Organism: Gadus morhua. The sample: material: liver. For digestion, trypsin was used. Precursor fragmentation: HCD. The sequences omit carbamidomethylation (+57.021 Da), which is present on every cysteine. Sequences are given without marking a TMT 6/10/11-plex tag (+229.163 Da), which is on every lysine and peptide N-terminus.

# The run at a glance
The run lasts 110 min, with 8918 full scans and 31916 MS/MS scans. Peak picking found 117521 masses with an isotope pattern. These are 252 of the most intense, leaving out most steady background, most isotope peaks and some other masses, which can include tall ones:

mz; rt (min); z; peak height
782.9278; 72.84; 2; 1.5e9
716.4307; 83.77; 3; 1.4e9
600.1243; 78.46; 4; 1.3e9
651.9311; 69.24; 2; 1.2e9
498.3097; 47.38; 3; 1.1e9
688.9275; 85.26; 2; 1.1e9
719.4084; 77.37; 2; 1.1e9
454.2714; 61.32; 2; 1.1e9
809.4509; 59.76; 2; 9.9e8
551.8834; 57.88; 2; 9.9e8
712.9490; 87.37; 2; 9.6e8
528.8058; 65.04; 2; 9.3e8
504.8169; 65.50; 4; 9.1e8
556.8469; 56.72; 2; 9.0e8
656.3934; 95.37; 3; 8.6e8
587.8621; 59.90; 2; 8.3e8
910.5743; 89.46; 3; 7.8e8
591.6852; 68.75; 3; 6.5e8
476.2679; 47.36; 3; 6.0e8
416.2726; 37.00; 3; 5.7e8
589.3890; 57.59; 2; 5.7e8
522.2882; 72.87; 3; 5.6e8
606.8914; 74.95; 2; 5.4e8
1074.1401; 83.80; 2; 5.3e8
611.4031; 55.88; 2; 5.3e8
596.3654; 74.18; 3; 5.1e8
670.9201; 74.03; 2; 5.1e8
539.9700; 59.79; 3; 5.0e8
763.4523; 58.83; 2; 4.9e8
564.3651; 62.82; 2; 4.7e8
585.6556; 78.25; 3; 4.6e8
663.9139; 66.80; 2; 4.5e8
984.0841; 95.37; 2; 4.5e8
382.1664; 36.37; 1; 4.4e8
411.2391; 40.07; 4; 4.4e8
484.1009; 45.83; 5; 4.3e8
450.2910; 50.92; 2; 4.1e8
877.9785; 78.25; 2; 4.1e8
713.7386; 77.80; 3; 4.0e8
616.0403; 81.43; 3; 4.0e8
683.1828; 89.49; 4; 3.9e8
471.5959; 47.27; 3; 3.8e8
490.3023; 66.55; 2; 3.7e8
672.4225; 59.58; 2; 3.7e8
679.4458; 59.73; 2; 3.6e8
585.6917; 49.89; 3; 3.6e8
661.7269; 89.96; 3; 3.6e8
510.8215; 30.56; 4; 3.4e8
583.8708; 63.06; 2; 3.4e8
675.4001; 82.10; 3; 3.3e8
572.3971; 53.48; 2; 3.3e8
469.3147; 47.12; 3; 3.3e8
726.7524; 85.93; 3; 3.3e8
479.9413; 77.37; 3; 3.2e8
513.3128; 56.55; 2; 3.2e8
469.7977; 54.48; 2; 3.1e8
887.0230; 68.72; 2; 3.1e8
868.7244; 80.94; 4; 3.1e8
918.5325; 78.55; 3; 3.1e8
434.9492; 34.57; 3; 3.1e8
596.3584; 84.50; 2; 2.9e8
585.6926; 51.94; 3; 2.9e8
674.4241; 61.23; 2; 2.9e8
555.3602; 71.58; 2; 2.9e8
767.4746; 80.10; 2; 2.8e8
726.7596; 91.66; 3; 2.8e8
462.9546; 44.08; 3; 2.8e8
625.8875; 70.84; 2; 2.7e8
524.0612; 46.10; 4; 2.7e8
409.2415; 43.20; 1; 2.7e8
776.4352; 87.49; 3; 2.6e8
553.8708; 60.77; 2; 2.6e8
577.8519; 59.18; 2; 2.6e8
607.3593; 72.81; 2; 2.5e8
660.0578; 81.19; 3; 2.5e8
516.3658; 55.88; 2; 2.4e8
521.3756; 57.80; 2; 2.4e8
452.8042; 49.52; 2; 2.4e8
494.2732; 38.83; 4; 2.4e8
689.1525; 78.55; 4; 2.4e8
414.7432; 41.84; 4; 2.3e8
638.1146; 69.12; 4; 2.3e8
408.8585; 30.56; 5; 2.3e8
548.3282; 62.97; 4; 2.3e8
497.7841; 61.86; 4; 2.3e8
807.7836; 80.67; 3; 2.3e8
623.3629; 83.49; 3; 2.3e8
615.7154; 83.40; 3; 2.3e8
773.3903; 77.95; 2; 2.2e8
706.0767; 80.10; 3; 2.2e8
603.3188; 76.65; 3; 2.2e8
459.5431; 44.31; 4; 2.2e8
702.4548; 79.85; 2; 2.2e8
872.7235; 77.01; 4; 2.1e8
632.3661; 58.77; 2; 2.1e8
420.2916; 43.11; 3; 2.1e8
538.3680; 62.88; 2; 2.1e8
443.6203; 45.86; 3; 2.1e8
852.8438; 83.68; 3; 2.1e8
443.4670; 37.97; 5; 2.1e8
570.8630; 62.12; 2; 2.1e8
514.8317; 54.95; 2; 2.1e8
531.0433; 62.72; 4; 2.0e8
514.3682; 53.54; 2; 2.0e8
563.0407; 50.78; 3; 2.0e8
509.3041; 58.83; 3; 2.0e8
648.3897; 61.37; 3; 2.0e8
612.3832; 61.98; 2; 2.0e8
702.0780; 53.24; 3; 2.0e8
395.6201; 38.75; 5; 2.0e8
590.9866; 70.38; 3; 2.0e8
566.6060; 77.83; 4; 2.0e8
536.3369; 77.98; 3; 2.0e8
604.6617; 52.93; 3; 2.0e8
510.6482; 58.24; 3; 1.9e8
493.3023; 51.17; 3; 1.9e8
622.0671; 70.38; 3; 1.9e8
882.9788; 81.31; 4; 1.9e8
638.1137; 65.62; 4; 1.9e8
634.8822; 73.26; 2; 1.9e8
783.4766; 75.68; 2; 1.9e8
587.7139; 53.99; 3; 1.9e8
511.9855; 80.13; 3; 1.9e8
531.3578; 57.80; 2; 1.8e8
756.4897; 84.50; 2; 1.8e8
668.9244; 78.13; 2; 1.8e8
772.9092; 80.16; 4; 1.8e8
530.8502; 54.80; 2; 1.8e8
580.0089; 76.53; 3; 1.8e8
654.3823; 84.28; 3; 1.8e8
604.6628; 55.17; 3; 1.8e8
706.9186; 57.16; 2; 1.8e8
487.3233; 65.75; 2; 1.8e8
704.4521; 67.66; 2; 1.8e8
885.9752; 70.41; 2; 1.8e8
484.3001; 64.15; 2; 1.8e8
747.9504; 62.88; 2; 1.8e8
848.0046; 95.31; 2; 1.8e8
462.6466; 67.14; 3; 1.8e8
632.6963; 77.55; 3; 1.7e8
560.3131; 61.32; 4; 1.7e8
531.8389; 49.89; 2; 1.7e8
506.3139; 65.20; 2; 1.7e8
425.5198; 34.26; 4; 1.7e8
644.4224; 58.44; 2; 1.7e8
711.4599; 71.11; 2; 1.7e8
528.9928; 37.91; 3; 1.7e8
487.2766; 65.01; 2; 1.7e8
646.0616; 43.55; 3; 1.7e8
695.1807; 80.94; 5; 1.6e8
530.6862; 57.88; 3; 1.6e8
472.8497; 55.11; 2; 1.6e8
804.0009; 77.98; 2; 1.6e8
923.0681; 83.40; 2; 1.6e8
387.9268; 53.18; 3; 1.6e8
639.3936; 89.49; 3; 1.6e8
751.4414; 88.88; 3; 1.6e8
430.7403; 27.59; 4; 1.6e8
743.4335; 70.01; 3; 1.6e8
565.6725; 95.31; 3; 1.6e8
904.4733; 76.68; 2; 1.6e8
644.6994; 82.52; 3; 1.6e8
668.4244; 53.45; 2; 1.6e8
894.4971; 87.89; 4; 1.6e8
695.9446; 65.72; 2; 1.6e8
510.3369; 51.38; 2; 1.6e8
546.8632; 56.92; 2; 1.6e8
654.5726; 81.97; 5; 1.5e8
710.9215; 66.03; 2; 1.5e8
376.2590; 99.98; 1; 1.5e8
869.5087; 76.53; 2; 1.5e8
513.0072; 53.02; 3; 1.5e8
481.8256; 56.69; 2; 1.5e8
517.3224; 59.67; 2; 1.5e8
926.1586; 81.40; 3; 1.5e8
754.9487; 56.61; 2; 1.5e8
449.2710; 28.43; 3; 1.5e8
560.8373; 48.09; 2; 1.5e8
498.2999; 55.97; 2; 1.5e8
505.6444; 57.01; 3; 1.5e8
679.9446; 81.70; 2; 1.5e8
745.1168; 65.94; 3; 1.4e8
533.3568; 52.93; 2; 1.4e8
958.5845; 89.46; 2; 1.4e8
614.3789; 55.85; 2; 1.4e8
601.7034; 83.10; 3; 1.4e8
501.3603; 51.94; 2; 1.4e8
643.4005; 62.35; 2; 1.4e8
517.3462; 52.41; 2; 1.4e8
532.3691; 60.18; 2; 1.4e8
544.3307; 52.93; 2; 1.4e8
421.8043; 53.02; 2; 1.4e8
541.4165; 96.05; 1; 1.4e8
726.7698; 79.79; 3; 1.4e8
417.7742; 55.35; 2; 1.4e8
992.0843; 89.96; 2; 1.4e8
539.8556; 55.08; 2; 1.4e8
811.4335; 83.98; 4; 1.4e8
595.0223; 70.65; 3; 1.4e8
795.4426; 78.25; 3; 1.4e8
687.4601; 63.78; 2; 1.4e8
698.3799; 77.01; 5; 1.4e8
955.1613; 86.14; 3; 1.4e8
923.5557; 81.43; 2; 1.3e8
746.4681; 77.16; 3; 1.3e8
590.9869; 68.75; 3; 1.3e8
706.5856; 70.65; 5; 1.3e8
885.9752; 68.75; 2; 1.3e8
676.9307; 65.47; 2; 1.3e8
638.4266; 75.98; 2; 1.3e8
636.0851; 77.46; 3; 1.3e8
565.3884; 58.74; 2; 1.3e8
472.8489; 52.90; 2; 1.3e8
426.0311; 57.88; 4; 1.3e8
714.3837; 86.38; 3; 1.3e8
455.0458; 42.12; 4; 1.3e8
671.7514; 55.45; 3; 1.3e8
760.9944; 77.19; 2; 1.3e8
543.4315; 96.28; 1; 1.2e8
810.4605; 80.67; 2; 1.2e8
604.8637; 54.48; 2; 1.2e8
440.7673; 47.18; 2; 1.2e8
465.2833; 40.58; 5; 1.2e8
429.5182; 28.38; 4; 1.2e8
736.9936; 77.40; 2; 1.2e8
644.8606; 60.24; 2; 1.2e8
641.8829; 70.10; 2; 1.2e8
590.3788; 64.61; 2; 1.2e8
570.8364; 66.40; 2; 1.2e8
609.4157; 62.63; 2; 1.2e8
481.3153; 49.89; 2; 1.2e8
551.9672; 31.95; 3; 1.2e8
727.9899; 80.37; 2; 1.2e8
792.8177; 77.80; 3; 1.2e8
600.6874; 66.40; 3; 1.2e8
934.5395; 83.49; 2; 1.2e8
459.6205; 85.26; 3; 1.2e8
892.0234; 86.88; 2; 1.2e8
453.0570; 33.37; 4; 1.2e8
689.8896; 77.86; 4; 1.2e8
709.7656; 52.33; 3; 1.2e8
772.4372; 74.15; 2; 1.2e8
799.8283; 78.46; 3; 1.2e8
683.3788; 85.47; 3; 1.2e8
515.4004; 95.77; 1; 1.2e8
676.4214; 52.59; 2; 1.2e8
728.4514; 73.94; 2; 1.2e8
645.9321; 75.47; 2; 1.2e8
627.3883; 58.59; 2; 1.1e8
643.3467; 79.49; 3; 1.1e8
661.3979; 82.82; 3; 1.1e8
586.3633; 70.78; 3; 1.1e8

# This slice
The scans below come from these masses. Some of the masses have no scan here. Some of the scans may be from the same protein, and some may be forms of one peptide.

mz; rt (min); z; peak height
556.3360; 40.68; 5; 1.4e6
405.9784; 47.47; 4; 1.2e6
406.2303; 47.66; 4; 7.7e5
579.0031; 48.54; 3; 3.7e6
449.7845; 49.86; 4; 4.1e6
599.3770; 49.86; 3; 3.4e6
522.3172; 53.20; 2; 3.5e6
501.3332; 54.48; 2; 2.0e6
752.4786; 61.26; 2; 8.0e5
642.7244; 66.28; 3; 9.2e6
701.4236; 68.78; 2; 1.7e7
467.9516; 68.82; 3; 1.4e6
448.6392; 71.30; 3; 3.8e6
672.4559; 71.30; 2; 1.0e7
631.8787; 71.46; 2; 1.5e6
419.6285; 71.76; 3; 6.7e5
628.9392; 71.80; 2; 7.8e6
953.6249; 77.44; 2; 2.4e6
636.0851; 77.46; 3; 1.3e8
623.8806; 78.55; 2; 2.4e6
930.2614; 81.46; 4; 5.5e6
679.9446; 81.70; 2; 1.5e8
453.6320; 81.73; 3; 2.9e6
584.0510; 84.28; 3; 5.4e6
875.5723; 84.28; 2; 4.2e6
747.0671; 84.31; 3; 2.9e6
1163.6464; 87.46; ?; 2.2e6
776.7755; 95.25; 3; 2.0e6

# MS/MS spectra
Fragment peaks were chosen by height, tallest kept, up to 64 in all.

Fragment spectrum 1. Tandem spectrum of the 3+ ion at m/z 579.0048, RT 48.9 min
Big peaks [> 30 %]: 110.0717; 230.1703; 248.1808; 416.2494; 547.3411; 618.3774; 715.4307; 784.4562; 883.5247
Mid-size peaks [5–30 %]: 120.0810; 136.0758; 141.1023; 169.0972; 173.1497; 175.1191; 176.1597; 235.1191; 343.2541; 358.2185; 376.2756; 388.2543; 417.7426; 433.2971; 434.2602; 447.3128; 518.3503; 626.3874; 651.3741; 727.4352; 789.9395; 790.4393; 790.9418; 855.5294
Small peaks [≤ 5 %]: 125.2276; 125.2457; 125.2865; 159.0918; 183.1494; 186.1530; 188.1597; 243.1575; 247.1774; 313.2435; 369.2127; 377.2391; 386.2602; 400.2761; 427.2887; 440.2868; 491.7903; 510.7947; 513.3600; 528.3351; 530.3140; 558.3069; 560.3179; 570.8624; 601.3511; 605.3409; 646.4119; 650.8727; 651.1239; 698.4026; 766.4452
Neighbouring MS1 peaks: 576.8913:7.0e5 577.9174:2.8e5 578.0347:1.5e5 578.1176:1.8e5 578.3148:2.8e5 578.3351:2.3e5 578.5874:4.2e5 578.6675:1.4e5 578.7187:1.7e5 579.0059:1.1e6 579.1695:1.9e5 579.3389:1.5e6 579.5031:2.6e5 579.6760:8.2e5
Explained peaks:
y1: 376.2756
y2: 433.2971
y3: 547.3411
y4: 618.3774
y5: 715.4307
y5^2: 358.2185
b1: 416.2494
b3: 626.3874
b4: 727.4352
b5: 784.4562
b6: 883.5247
b7^2: 510.7947
y3-17: 530.3140
y4-17: 601.3511
y5-17: 698.4026
y11-18^2: 651.3741
b5-18: 766.4452
a1: 388.2543
a6: 855.5294
internal-PA-28: 141.1023
internal-PA: 169.0972
internal-HP: 235.1191
internal-PITG: 369.2127
internal-PITGVH: 605.3409
Imm-H: 110.0717
Imm-W: 159.0918
intact tag: 230.1703
Call: WPITGVHPANGK
Posterior probability: 99%
Other candidates: nothing close
Source protein: Hexose-6-phosphate dehydrogenase (glucose 1-dehydrogenase) (h6pd, A0A8C4ZNK7)

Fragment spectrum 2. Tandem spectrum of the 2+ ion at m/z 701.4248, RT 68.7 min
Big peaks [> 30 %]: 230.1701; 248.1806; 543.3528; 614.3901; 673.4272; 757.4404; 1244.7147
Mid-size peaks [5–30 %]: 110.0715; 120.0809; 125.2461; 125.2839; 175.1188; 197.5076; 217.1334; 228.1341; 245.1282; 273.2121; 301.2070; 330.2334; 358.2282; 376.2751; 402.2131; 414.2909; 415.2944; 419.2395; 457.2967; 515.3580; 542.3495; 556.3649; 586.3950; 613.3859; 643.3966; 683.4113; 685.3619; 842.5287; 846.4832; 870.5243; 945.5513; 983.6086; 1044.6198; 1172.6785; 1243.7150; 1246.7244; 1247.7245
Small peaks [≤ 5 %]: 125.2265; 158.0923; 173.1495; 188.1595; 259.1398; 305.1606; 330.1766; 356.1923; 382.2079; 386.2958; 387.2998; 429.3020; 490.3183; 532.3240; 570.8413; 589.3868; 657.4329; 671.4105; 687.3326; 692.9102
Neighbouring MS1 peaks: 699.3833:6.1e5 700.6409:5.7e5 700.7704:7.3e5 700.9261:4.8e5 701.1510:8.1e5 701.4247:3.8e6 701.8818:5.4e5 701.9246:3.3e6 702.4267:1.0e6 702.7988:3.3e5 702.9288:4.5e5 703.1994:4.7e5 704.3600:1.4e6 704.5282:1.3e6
Explained peaks:
y1: 175.1188
y3: 419.2395
y4: 532.3240
y7: 846.4832
y8: 945.5513
y9: 1044.6198
b1: 358.2282
b2: 457.2967
b3: 556.3649
b4: 643.3966
b5: 757.4404
b6: 870.5243
b7: 983.6086
y1-17: 158.0923
y2-17: 305.1606
y3-17: 402.2131
a1: 330.2334
a2: 429.3020
a6: 842.5287
precursor-17^2: 692.9102
Imm-F: 120.0809
intact tag: 230.1701
Call: QVVSNILPFR
Posterior probability: 99%
Other candidates: nothing close
Source protein: Hexose-6-phosphate dehydrogenase (glucose 1-dehydrogenase) (h6pd, A0A8C4ZNK7)

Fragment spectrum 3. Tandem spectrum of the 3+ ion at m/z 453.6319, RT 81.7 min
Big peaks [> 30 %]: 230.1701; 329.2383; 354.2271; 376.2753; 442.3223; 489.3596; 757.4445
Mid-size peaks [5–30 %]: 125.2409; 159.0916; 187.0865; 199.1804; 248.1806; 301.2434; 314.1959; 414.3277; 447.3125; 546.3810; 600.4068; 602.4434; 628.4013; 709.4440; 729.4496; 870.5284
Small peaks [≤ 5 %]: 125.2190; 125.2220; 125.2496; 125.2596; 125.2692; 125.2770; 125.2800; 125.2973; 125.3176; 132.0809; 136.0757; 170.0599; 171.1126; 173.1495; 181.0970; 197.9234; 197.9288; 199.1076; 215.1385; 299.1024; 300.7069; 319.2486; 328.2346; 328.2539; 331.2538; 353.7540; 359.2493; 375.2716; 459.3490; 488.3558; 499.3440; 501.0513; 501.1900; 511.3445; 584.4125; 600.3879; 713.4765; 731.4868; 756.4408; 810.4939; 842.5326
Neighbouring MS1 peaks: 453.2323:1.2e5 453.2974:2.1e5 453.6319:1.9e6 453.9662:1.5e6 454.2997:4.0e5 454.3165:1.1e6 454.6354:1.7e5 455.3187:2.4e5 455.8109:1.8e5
Explained peaks:
y1: 376.2753
y2: 489.3596
y3: 602.4434
y4: 731.4868
b1: 329.2383
b2: 442.3223
b3: 628.4013
b4: 757.4445
b5: 870.5284
y1-17: 359.2493
y4-18: 713.4765
a1: 301.2434
a2: 414.3277
a3: 600.4068
a4: 729.4496
a5: 842.5326
Imm-W: 159.0916
intact tag: 230.1701
Call: VIWELIK
Posterior probability: 99%
Other candidates: nothing close
Source protein: Isocitrate dehydrogenase [NADP] (A0A8C5B8H6)

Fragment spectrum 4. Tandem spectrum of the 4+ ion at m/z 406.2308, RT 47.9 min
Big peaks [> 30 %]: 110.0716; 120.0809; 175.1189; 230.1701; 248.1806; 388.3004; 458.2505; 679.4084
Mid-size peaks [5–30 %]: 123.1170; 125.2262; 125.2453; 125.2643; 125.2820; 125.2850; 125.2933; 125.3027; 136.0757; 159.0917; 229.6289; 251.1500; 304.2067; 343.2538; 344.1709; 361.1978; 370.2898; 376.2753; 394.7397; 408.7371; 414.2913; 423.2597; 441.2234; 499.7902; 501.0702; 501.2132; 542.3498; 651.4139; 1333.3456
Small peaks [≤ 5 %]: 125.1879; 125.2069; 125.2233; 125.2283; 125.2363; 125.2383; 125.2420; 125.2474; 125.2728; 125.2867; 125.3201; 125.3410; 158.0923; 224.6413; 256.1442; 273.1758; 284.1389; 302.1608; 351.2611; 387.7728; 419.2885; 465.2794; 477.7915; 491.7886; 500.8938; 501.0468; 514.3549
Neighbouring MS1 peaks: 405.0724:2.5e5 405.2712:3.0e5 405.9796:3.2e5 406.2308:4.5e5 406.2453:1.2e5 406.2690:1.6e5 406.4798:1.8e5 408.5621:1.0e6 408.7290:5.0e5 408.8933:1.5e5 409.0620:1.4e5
Explained peaks:
y1: 175.1189
y2: 361.1978
y3: 458.2505
y3^2: 229.6289
b1: 343.2538
b2: 414.2913
b3: 542.3498
b4: 679.4084
b5^2: 408.7371
b6^2: 465.2794
y1-17: 158.0923
y2-17: 344.1709
y3-17: 441.2234
b7-18^2: 499.7902
a3: 514.3549
a4: 651.4139
internal-HL: 251.1500
internal-PW-28: 256.1442
internal-PW: 284.1389
Imm-H: 110.0716
Imm-F: 120.0809
Imm-W: 159.0917
intact tag: 230.1701
Call: LAQHHLSFPWR at M+1
Posterior probability: 99%
Other candidates: nothing close
Source protein: Hexose-6-phosphate dehydrogenase (glucose 1-dehydrogenase) (h6pd, A0A8C4ZNK7)

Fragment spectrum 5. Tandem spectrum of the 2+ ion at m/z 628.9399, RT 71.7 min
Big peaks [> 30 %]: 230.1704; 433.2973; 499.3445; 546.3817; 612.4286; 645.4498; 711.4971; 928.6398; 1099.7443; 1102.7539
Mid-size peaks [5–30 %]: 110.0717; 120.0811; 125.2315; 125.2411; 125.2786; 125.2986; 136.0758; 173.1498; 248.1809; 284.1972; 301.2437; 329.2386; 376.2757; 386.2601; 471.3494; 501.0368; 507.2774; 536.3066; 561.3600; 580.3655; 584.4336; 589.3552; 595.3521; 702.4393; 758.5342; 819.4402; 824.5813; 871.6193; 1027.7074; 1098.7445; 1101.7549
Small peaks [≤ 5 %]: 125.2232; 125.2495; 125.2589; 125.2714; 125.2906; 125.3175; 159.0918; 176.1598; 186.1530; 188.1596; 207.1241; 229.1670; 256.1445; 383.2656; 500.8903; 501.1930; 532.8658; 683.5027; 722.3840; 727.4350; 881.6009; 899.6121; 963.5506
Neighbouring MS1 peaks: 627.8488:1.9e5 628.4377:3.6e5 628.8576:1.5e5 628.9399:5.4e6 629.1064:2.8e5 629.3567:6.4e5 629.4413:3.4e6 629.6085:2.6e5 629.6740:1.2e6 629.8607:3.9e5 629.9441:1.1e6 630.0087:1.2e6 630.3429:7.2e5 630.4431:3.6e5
Explained peaks:
y1: 376.2757
y2: 433.2973
y3: 546.3817
y4: 645.4498
y5: 758.5342
y6: 871.6193
y7: 928.6398
b1: 329.2386
b2: 386.2601
b3: 499.3445
b4: 612.4286
b5: 711.4971
b6: 824.5813
b7: 881.6009
a1: 301.2437
a3: 471.3494
a4: 584.4336
a5: 683.5027
internal-GLL: 284.1972
internal-GLLV: 383.2656
intact tag: 230.1704
Call: VGLLVIGK
Posterior probability: 99%
Other candidates: nothing close
Source protein: Hexose-6-phosphate dehydrogenase (glucose 1-dehydrogenase) (h6pd, A0A8C4ZNK7)

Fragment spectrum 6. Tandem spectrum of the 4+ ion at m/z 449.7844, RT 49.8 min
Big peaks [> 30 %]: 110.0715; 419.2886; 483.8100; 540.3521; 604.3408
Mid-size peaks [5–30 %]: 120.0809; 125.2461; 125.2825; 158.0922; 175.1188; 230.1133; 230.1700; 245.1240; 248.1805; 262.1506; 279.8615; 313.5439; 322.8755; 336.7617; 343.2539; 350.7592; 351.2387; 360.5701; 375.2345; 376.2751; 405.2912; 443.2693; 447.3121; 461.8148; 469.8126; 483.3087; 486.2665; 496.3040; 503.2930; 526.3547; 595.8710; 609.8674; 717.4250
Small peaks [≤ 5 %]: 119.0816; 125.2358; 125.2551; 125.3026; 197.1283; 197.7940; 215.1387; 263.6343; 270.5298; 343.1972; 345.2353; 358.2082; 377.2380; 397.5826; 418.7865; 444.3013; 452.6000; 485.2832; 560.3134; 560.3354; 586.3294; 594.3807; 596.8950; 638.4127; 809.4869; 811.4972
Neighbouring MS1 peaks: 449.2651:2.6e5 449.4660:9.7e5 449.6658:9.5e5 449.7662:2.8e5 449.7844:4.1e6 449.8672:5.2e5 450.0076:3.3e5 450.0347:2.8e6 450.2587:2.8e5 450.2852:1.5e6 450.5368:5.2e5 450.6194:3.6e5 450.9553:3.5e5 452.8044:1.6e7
Explained peaks:
y1: 175.1188
y2: 262.1506
y3: 375.2345
y4: 503.2930
y5: 604.3408
y6: 717.4250
b1: 343.2539
b2^2: 350.7592
b3^2: 419.2886
b3^3: 279.8615
b4^2: 483.8100
b4^3: 322.8755
b5^2: 540.3521
b5^3: 360.5701
b6^2: 596.8950
b10^2: 811.4972
y1-17: 158.0922
y2-17: 245.1240
y3-17: 358.2082
y4-18: 485.2832
y4-17: 486.2665
y5-18: 586.3294
b7-18^2: 638.4127
internal-LT-18: 197.1283
internal-LT: 215.1387
internal-TQ: 230.1133
internal-LTQ: 343.1972
Imm-H: 110.0715
intact tag: 230.1700
Call: LKHELLTQLSR
Posterior probability: 99%
Other candidates: nothing close
Source protein: Hexose-6-phosphate dehydrogenase (glucose 1-dehydrogenase) (h6pd, A0A8C4ZNK7)

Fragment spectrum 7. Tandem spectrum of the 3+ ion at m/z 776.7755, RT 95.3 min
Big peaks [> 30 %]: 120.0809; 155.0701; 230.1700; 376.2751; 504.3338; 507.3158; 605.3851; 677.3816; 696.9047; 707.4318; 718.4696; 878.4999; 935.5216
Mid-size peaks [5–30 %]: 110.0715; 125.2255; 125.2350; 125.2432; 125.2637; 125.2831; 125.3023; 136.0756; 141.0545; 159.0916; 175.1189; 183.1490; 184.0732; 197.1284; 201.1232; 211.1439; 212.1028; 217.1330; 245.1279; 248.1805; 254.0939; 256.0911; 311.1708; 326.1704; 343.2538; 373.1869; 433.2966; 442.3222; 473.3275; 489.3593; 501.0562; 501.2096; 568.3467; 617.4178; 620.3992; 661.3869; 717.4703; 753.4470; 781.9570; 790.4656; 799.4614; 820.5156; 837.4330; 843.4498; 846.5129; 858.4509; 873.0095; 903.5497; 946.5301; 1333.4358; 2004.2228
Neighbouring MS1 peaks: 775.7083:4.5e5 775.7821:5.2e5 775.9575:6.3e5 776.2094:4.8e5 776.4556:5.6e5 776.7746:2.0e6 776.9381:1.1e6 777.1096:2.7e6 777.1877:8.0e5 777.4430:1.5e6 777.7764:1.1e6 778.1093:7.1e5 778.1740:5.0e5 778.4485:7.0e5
Explained peaks:
y1: 376.2751
y2: 507.3158
y3: 620.3992
y4: 707.4318
y5: 820.5156
b1: 343.2538
b2: 442.3222
b3: 605.3851
b4: 718.4696
b5: 878.4999
b6: 935.5216
internal-PLD: 326.1704
Imm-F: 120.0809
Imm-Y: 136.0756
intact tag: 230.1700
Call: IVYICGPLDTFLSIMK
Posterior probability: 99%
Other candidates: nothing close
Source protein: Guanylate cyclase (LOC115541575, A0A8C5CX23)

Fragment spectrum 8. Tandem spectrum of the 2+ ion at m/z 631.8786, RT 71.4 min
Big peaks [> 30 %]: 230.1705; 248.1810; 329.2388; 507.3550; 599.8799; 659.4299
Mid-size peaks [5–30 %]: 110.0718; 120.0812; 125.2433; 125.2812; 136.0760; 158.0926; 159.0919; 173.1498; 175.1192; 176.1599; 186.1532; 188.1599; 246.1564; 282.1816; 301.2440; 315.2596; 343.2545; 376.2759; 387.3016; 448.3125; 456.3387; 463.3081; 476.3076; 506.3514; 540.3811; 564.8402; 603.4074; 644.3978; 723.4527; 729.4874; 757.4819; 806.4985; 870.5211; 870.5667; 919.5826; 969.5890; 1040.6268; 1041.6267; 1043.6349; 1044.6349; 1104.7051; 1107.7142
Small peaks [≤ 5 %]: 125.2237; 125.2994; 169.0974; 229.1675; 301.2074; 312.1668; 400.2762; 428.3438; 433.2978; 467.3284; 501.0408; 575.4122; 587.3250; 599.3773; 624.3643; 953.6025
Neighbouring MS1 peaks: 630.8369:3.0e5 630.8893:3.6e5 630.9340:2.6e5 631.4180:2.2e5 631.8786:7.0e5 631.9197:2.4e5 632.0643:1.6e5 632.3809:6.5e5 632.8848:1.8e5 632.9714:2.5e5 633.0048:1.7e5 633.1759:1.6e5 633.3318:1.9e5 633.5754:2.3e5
Explained peaks:
y1: 175.1192
y2: 246.1564
b1: 329.2388
b2: 476.3076
b4: 644.3978
b5: 757.4819
b6: 870.5667
y1-17: 158.0926
y7-64: 723.4527
y8-64: 870.5211
b7-64: 953.6025
a1: 301.2440
a2: 448.3125
a5: 729.4874
precursor-64^2: 599.8799
Imm-F: 120.0812
intact tag: 230.1705
Call: VFPAILM(ox)AR
Posterior probability: 99%
Other candidates: nothing close
Source protein: Guanylate cyclase (LOC115541575, A0A8C5CX23)

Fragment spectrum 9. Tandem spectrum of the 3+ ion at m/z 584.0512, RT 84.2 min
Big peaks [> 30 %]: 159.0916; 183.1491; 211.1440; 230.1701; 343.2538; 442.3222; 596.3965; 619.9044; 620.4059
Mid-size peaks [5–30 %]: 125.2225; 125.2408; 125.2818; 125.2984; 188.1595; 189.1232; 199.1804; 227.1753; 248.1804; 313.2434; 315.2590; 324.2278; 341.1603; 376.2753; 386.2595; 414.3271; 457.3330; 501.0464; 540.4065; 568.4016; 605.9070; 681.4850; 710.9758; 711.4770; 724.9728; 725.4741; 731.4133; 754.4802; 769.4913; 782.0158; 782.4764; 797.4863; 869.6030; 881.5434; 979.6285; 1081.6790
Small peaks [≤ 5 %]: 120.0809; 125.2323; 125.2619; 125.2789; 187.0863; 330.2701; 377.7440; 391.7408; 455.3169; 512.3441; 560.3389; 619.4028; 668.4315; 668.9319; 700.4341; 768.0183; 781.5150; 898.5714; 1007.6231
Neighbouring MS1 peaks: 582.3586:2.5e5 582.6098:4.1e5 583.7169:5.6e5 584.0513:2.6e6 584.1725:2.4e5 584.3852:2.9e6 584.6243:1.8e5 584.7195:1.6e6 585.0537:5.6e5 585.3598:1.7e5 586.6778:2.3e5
Explained peaks:
y2: 189.1232
y5: 512.3441
y6: 869.6030
b1: 343.2538
b2: 442.3222
b4: 596.3965
b5: 782.4764
b6: 881.5434
b7^2: 619.9044
b8^2: 668.4315
b9^2: 724.9728
b10^2: 781.5150
a1: 315.2590
a2: 414.3271
a4: 568.4016
a5: 754.4802
internal-PII: 324.2278
internal-PGW: 341.1603
internal-KPII: 681.4850
internal-GWVK: 700.4341
internal-PGWVK: 797.4863
Imm-W: 159.0916
intact tag: 230.1701
b7^2 isotope: 620.4059
b8^2 isotope: 668.9319
b9^2 isotope: 725.4741
Call: LVPGWVKPIIIG
Posterior probability: 99%
Other candidates: nothing close
Source protein: Isocitrate dehydrogenase [NADP] (A0A8C5B8H6)

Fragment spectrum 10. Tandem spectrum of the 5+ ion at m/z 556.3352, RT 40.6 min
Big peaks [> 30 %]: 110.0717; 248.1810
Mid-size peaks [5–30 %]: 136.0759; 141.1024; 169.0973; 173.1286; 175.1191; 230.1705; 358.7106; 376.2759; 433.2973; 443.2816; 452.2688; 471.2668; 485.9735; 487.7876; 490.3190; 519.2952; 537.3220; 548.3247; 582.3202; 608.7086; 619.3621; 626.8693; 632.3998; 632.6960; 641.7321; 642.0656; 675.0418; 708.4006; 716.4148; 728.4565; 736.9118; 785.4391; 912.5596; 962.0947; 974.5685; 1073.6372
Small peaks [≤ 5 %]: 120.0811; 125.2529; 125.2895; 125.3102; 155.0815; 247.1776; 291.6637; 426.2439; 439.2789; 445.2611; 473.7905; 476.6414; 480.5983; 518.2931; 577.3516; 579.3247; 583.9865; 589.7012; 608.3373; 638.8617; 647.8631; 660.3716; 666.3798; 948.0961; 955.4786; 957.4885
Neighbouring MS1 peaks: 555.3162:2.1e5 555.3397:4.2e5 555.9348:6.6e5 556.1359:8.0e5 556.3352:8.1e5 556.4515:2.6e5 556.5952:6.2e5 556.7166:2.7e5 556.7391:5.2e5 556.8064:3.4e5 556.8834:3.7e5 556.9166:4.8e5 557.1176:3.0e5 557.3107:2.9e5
Explained peaks: none
Call: unknown

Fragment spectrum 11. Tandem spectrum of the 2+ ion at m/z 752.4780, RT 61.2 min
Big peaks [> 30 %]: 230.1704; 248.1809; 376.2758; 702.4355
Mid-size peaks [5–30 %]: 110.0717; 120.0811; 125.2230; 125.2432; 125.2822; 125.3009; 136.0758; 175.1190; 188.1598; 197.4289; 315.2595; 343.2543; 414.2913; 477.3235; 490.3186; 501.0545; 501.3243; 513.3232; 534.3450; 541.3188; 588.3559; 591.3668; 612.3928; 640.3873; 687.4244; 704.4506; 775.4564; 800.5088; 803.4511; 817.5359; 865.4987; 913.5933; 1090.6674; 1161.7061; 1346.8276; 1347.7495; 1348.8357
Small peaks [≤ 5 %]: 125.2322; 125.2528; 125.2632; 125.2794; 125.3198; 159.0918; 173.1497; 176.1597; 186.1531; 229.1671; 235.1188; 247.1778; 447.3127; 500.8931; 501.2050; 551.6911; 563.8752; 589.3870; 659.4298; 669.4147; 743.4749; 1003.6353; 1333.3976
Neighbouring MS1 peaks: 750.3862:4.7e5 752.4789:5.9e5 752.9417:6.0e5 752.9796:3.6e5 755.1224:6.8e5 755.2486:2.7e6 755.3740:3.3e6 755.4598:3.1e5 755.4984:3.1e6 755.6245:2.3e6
Explained peaks:
y1: 376.2758
y2: 447.3127
y3: 534.3450
y4: 591.3668
y5: 704.4506
y6: 817.5359
y8: 1003.6353
y9: 1090.6674
y10: 1161.7061
b1: 343.2543
b2: 414.2913
b3: 501.3243
b4: 588.3559
b5: 687.4244
b6: 800.5088
b7: 913.5933
b5-18: 669.4147
a1: 315.2595
a5: 659.4298
precursor-18^2: 743.4749
intact tag: 230.1704
Call: LASSVLIGSAK
Posterior probability: 99%
Other candidates: nothing close
Source protein: La ribonucleoprotein 4B (LARP4B, A0A8C5A8E4)

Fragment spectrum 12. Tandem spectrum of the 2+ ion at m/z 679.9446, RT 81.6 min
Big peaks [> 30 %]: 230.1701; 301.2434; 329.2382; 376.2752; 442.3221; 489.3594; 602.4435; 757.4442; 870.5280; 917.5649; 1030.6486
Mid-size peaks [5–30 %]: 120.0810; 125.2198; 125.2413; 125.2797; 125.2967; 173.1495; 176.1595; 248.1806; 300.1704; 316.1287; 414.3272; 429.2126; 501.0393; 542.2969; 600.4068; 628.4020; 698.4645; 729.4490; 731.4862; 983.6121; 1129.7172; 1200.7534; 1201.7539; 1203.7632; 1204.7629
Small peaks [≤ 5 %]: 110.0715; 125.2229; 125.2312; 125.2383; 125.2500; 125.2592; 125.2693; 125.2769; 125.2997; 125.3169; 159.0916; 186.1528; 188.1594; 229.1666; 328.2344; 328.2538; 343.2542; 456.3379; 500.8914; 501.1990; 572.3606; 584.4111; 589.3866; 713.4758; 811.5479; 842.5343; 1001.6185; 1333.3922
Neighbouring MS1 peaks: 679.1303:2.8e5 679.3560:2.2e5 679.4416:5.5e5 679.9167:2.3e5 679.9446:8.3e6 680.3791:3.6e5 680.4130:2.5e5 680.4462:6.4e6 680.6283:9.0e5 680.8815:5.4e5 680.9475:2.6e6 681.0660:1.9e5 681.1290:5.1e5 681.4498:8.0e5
The same neutral mass as scan 3, in a different charge state and at about the same time. Recurring here: scan 3's b2, b3, b4, b5, y1, y2, y3 and y4.
Explained peaks:
y1: 376.2752
y2: 489.3594
y3: 602.4435
y4: 731.4862
y5: 917.5649
y6: 1030.6486
b1: 329.2382
b2: 442.3221
b3: 628.4020
b4: 757.4442
b5: 870.5280
b6: 983.6121
y4-18: 713.4758
a1: 301.2434
a2: 414.3272
a3: 600.4068
a4: 729.4490
a5: 842.5343
internal-IW: 300.1704
internal-WE: 316.1287
internal-IWE: 429.2126
internal-IWEL: 542.2969
Imm-W: 159.0916
intact tag: 230.1701
Call: VIWELIK
Posterior probability: 99%
Other candidates: nothing close
Source protein: Isocitrate dehydrogenase [NADP] (A0A8C5B8H6)

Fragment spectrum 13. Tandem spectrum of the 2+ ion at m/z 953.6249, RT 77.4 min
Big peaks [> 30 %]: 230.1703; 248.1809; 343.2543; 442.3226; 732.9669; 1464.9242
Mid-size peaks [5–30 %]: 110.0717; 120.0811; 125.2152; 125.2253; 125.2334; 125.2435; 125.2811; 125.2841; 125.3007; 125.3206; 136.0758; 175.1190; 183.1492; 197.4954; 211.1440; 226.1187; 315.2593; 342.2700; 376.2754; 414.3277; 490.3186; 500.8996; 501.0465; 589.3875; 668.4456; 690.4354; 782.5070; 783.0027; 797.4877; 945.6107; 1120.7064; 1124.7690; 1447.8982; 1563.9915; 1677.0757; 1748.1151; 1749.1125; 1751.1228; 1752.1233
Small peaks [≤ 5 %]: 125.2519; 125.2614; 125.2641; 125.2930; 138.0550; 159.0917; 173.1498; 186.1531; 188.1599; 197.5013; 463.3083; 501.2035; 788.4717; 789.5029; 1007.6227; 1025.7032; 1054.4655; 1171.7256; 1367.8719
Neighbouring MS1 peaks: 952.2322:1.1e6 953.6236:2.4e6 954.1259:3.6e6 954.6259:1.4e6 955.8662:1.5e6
Relative to scan 9, the neutral mass is about 156.10 Da heavier. The peaks in common include scan 9's b1 and b2. Moved by the same mass: scan 9's y5 to 668.4456 (y6 here), y6 to 1025.7032 (y7 here).
Explained peaks:
y1: 175.1190
y6: 668.4456
y7: 1025.7032
y8: 1124.7690
y10: 1367.8719
y11: 1464.9242
y11^2: 732.9669
y12: 1563.9915
y12^2: 782.5070
b1: 343.2543
b2: 442.3226
y11-17: 1447.8982
a1: 315.2593
a2: 414.3277
internal-PI-28: 183.1492
internal-PI: 211.1440
internal-PGWVK: 797.4877
Imm-W: 159.0917
intact tag: 230.1703
y12^2 isotope: 783.0027
Call: LVPGWVKPIIIGR
Posterior probability: 99%
Other candidates: nothing close
Source protein: Isocitrate dehydrogenase [NADP] (A0A8C5B8H6)

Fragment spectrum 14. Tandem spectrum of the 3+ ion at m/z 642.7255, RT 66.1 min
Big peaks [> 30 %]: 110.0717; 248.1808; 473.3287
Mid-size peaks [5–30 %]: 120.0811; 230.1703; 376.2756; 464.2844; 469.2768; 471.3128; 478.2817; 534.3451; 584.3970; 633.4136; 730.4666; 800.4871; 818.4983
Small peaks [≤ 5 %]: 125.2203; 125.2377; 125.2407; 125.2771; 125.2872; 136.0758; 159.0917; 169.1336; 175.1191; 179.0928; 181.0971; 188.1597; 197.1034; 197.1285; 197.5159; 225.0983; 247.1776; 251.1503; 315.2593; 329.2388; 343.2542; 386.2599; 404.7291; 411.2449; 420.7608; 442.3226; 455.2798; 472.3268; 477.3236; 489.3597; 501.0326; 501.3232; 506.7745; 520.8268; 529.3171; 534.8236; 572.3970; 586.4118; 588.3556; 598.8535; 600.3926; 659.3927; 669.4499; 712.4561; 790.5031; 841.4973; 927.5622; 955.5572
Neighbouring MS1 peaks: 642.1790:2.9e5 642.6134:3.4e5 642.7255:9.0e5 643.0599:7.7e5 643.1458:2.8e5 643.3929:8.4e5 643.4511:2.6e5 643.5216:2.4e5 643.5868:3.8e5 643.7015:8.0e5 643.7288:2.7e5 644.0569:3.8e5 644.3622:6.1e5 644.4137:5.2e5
Explained peaks:
y1: 376.2756
y2: 477.3236
y3: 534.3451
y4: 633.4136
y5: 730.4666
b1: 343.2542
b2: 471.3128
b3: 584.3970
b5: 818.4983
b6: 955.5572
b6^2: 478.2817
b7^2: 534.8236
b8^2: 598.8535
y5-18: 712.4561
y6-17: 841.4973
y6-18^2: 420.7608
b5-18: 800.4871
b6-18^2: 469.2768
a1: 315.2593
a5: 790.5031
a6: 927.5622
internal-PV-28: 169.1336
internal-SH-28: 197.1034
internal-PV: 197.1285
internal-SH: 225.0983
internal-HL: 251.1503
Imm-H: 110.0717
Imm-F: 120.0811
intact tag: 230.1703
Call: LQIFSHLQPVGTK
Posterior probability: 99%
Other candidates: nothing close
Source protein: Hexose-6-phosphate dehydrogenase (glucose 1-dehydrogenase) (h6pd, A0A8C4ZNK7)

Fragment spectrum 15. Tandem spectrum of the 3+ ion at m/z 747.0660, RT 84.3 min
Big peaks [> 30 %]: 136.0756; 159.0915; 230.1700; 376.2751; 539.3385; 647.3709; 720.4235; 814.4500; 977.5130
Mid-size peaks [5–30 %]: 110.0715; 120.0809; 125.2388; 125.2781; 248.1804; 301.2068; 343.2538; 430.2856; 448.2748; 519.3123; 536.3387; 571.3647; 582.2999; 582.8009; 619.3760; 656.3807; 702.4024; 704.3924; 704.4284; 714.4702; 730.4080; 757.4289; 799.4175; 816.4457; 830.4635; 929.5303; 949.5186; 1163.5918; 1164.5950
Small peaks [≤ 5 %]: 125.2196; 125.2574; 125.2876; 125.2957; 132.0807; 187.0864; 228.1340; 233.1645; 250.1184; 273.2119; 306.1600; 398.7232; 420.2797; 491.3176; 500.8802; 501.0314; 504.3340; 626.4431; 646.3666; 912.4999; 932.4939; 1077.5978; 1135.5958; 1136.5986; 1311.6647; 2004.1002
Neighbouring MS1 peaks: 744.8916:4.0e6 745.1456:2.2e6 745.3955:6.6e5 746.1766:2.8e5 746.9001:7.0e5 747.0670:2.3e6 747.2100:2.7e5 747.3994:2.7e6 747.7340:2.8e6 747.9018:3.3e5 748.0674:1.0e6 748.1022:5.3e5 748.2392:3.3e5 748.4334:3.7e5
Explained peaks:
y1: 376.2751
y2: 539.3385
y3: 702.4024
y4: 816.4457
y5: 929.5303
b1: 343.2538
b2: 430.2856
b4: 656.3807
b5: 757.4289
b6: 814.4500
b7: 977.5130
b8: 1163.5918
y4-17: 799.4175
y5-17: 912.4999
a7: 949.5186
a8: 1135.5958
internal-LN: 228.1340
Imm-F: 120.0809
Imm-Y: 136.0756
Imm-W: 159.0915
intact tag: 230.1700
a8 isotope: 1136.5986
b8 isotope: 1164.5950
Call: LSPETGYWFLNYYK
Posterior probability: 99%
Other candidates: nothing close
Source protein: B30.2/SPRY domain-containing protein (A0A8C5CIN4)

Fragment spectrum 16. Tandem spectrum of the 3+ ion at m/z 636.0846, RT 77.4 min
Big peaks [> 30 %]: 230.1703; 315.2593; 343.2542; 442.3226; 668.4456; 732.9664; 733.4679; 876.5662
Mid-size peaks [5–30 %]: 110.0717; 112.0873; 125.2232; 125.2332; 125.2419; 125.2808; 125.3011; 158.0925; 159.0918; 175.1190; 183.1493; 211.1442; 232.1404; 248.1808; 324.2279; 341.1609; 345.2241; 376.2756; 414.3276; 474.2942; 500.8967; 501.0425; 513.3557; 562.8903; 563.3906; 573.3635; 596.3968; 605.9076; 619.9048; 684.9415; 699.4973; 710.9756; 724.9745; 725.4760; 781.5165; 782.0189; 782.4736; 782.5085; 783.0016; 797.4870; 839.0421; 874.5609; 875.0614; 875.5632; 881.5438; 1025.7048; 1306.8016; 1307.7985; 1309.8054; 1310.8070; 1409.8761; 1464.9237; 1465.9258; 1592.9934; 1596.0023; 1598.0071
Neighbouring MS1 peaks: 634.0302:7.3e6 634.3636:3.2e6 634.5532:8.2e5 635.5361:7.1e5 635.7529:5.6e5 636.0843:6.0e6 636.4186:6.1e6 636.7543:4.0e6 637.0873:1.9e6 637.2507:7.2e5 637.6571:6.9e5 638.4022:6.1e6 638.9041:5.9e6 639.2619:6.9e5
The same neutral mass as scan 13, at another charge and at about the same time. Recurring here: scan 13's b1, b2, y1, y6, y7, y11 and y11^2.
Explained peaks:
y1: 175.1190
y2: 232.1404
y3: 345.2241
y6: 668.4456
y7: 1025.7048
y7^2: 513.3557
y8^2: 562.8903
y11: 1464.9237
y11^2: 732.9664
b1: 343.2542
b2: 442.3226
b4: 596.3968
b5: 782.4736
b6: 881.5438
b7^2: 619.9048
b9^2: 724.9745
b10^2: 781.5165
y1-17: 158.0925
a1: 315.2593
a2: 414.3276
internal-PI-28: 183.1493
internal-PI: 211.1442
internal-PII: 324.2279
internal-PGW: 341.1609
internal-PGWVK: 797.4870
Imm-R-17: 112.0873
Imm-W: 159.0918
intact tag: 230.1703
y8^2 isotope: 563.3906
b9^2 isotope: 725.4760
y11^2 isotope: 733.4679
b10^2 isotope: 782.0189
y11 isotope: 1465.9258
Call: LVPGWVKPIIIGR
Posterior probability: 99%
Other candidates: nothing close
Source protein: Isocitrate dehydrogenase [NADP] (A0A8C5B8H6)

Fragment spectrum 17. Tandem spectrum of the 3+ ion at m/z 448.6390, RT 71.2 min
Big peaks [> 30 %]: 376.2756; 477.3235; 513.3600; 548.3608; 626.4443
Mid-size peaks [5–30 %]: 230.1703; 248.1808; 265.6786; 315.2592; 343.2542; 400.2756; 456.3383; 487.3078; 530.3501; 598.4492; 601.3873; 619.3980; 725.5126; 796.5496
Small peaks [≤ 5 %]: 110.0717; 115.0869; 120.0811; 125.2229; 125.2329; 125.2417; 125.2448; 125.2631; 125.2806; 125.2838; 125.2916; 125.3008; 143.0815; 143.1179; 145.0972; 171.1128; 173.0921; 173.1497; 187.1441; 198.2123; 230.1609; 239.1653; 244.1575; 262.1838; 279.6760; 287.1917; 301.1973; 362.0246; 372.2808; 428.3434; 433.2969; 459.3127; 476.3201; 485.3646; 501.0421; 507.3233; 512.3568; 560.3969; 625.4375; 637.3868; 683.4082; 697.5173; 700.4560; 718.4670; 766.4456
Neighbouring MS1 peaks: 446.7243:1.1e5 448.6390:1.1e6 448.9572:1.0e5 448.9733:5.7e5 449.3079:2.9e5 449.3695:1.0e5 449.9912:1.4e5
Explained peaks:
y1: 376.2756
y2: 477.3235
y2^2: 239.1653
y3: 548.3608
y4: 619.3980
y5: 718.4670
b1: 343.2542
b2: 456.3383
b3: 513.3600
b4: 626.4443
b5: 725.5126
b6: 796.5496
y2-18: 459.3127
y2-18^2: 230.1609
y3-18: 530.3501
y3-18^2: 265.6786
y4-18: 601.3873
y4-18^2: 301.1973
y5-18: 700.4560
a1: 315.2592
a2: 428.3434
a3: 485.3646
a4: 598.4492
a5: 697.5173
internal-AA-28: 115.0869
internal-AA: 143.0815
internal-LG-28: 143.1179
internal-AT-28: 145.0972
internal-LG: 171.1128
internal-AT: 173.0921
intact tag: 230.1703
Call: LLGIVAATK
Posterior probability: 99%
Other candidates: nothing close
Source protein: Beta-hexosaminidase (HEXB, A0A8C5D7Y1)

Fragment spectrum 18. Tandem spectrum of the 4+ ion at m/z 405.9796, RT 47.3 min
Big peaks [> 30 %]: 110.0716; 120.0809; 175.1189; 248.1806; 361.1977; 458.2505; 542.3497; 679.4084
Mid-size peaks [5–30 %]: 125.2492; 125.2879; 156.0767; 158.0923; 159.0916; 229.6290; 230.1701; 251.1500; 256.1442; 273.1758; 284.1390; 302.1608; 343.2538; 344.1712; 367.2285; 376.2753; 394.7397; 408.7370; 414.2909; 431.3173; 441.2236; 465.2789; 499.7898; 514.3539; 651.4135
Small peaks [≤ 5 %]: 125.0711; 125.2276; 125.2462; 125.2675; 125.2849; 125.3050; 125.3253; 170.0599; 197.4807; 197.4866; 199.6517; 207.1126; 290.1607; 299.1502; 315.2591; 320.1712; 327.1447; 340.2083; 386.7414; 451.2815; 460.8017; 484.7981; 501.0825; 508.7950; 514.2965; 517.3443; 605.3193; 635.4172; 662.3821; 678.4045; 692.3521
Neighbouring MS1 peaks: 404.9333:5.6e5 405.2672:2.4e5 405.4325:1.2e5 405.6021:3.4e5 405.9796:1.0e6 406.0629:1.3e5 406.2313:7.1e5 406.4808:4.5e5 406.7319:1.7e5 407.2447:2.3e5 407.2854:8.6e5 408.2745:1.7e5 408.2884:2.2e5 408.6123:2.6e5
Explained peaks:
y1: 175.1189
y2: 361.1977
y3: 458.2505
y3^2: 229.6290
y4: 605.3193
y5: 692.3521
b1: 343.2538
b2: 414.2909
b3: 542.3497
b4: 679.4084
b4^2: 340.2083
b5^2: 408.7370
b6^2: 465.2789
b7^2: 508.7950
y1-17: 158.0923
y2-17: 344.1712
y3-17: 441.2236
b4-17: 662.3821
b7-18^2: 499.7898
a1: 315.2591
a3: 514.3539
a4: 651.4135
internal-HL: 251.1500
internal-PW-28: 256.1442
internal-PW: 284.1390
Imm-H: 110.0716
Imm-F: 120.0809
Imm-W: 159.0916
intact tag: 230.1701
Call: LAQHHLSFPWR
Posterior probability: 99%
Other candidates: nothing close
Source protein: Hexose-6-phosphate dehydrogenase (glucose 1-dehydrogenase) (h6pd, A0A8C4ZNK7)

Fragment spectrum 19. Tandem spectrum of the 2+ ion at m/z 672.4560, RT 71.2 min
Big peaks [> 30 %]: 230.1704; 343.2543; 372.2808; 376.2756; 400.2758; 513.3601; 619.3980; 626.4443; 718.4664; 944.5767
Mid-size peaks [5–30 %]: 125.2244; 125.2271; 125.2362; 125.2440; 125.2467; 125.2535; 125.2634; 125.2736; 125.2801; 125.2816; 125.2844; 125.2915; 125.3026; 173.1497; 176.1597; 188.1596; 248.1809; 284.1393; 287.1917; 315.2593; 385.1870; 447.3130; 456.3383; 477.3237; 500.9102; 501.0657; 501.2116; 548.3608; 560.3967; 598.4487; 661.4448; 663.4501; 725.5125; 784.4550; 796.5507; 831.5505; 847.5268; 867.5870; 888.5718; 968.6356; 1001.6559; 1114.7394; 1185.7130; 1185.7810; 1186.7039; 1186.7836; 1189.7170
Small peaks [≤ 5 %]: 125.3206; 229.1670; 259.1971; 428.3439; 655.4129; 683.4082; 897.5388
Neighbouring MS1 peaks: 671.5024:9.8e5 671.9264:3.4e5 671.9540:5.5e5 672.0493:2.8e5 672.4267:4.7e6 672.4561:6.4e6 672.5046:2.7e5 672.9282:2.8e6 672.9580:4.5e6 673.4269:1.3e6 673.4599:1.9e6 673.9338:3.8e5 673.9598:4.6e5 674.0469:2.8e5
Same neutral mass as scan 17, at another charge and at about the same time. Recurring here: that scan's b4, b5, b6, y1, y2, y3, y4 and y5.
Explained peaks:
y1: 376.2756
y2: 477.3237
y3: 548.3608
y4: 619.3980
y5: 718.4664
y6: 831.5505
y7: 888.5718
y8: 1001.6559
b1: 343.2543
b2: 456.3383
b3: 513.3601
b4: 626.4443
b5: 725.5125
b6: 796.5507
b7: 867.5870
b8: 968.6356
a1: 315.2593
a2: 428.3439
a4: 598.4487
precursor-18^2: 663.4501
intact tag: 230.1704
Call: LLGIVAATK
Posterior probability: 99%
Other candidates: nothing close
Source protein: Beta-hexosaminidase (HEXB, A0A8C5D7Y1)
Looks chimeric with: GLPWTLAK, 2+, precursor 672.43. Ions: b2 400.2758, y2 447.3130, y3 560.3967, y4 661.4448, b4 683.4082, b5 784.4550, y5 847.5268, b6 897.5388, y6 944.5767

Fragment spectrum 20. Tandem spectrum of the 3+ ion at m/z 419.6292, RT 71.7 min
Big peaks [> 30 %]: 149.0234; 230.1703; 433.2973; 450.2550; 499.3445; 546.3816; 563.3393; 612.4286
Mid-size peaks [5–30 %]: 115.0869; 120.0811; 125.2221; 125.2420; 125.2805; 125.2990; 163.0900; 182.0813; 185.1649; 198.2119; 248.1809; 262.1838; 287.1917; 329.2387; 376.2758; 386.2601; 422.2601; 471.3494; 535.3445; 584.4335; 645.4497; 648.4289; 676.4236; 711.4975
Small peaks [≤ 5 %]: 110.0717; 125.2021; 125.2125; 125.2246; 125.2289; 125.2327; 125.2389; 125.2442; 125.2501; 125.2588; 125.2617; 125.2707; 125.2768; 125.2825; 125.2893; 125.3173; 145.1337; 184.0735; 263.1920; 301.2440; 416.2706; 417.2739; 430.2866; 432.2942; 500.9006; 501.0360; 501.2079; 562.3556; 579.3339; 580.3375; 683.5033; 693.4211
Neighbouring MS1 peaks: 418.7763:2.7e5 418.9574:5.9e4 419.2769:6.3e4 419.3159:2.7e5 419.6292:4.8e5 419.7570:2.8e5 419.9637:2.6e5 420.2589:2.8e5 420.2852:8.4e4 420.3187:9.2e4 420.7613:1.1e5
Same neutral mass as scan 5, in a different charge state and at about the same time. Shared peaks include that scan's b2, b3, b4, b5, y1, y2, y3 and y4.
Explained peaks:
y1: 376.2758
y2: 433.2973
y3: 546.3816
y4: 645.4497
b1: 329.2387
b2: 386.2601
b3: 499.3445
b4: 612.4286
b5: 711.4975
y2-17: 416.2706
a1: 301.2440
a3: 471.3494
a4: 584.4335
a5: 683.5033
intact tag: 230.1703
Call: VGLLVIGK
Posterior probability: 99%
Other candidates: nothing close
Source protein: Hexose-6-phosphate dehydrogenase (glucose 1-dehydrogenase) (h6pd, A0A8C4ZNK7)

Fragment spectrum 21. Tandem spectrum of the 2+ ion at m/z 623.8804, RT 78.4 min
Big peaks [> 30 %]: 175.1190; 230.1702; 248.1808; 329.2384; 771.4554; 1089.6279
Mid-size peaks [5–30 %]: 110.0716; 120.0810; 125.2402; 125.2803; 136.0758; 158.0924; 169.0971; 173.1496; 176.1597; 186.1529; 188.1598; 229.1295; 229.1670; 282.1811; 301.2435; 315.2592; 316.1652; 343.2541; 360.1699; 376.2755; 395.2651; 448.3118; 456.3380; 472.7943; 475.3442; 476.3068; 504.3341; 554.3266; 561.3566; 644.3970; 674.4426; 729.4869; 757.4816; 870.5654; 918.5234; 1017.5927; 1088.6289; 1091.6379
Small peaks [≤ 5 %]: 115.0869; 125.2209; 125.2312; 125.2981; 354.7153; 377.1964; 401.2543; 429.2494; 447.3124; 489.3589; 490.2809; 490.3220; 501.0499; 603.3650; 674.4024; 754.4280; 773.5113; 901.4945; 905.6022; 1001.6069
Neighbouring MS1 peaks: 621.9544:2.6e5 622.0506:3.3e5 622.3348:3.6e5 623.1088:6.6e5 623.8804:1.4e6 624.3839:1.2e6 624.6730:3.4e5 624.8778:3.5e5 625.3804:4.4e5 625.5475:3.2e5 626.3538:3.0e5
Relative to scan 8, the neutral mass is about 16.00 Da lighter. Shared peaks include that scan's b1, b2, b4, b5, b6 and y1.
Explained peaks:
y1: 175.1190
y3: 377.1964
y4: 490.2809
y5: 603.3650
y6: 674.4024
y7: 771.4554
y8: 918.5234
b1: 329.2384
b2: 476.3068
b4: 644.3970
b5: 757.4816
b6: 870.5654
b7: 1001.6069
y1-17: 158.0924
y2-17: 229.1295
y3-17: 360.1699
y7-17: 754.4280
y8-17: 901.4945
a1: 301.2435
a2: 448.3118
a5: 729.4869
internal-PAI: 282.1811
internal-FPA: 316.1652
internal-PAIL: 395.2651
internal-FPAI: 429.2494
Imm-F: 120.0810
intact tag: 230.1702
Call: VFPAILMAR
Posterior probability: 99%
Other candidates: nothing close
Source protein: Guanylate cyclase (LOC115541575, A0A8C5CX23)

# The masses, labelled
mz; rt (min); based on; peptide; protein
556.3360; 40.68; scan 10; not assigned; -
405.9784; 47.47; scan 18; LAQHHLSFPWR; h6pd
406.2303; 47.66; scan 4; LAQHHLSFPWR at M+1; h6pd
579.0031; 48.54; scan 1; WPITGVHPANGK; h6pd
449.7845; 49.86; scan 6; LKHELLTQLSR; h6pd
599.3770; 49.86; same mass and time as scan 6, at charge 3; LKHELLTQLSR; h6pd
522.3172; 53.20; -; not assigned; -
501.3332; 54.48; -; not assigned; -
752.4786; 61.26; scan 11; LASSVLIGSAK; LARP4B
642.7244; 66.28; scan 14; LQIFSHLQPVGTK; h6pd
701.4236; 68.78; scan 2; QVVSNILPFR; h6pd
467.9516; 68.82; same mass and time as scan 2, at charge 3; QVVSNILPFR; h6pd
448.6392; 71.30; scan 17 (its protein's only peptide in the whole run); LLGIVAATK; HEXB (rests on one peptide)
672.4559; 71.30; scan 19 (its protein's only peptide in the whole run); LLGIVAATK; HEXB (rests on one peptide)
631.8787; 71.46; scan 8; VFPAILM(ox)AR; Guanylate cyclase (A0A8C5CX23)
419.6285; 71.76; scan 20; VGLLVIGK; h6pd
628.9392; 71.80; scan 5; VGLLVIGK; h6pd
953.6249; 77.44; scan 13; LVPGWVKPIIIGR; Isocitrate dehydrogenase [NADP] (A0A8C5B8H6)
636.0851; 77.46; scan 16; LVPGWVKPIIIGR; Isocitrate dehydrogenase [NADP] (A0A8C5B8H6)
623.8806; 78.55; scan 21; VFPAILMAR; Guanylate cyclase (A0A8C5CX23)
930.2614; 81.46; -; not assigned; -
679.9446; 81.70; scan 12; VIWELIK; Isocitrate dehydrogenase [NADP] (A0A8C5B8H6)
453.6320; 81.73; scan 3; VIWELIK; Isocitrate dehydrogenase [NADP] (A0A8C5B8H6)
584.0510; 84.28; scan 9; LVPGWVKPIIIG; Isocitrate dehydrogenase [NADP] (A0A8C5B8H6)
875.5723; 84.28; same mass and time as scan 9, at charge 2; LVPGWVKPIIIG; Isocitrate dehydrogenase [NADP] (A0A8C5B8H6)
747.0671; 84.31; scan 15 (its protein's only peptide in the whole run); LSPETGYWFLNYYK; B30.2/SPRY domain-containing protein (A0A8C5CIN4) (rests on one peptide)
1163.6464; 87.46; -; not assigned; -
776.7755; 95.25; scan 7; IVYICGPLDTFLSIMK; Guanylate cyclase (A0A8C5CX23)

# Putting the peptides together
- Scans 1, 2, 4, 5, 6, 14, 18 and 20: 6 peptides of Hexose-6-phosphate dehydrogenase (glucose 1-dehydrogenase) (h6pd, A0A8C4ZNK7). These scans cover residues 216-225, 301-313, 605-615, 746-764 and 772-783 of its 795 residues.
- Scans 3, 9, 12, 13 and 16: 3 peptides of Isocitrate dehydrogenase [NADP] (A0A8C5B8H6). These scans cover residues 31-37 and 130-142 of its 424 residues.
- Scans 7, 8 and 21: 2 peptides of Guanylate cyclase (LOC115541575, A0A8C5CX23). These scans cover residues 52-60 and 238-253 of its 1054 residues.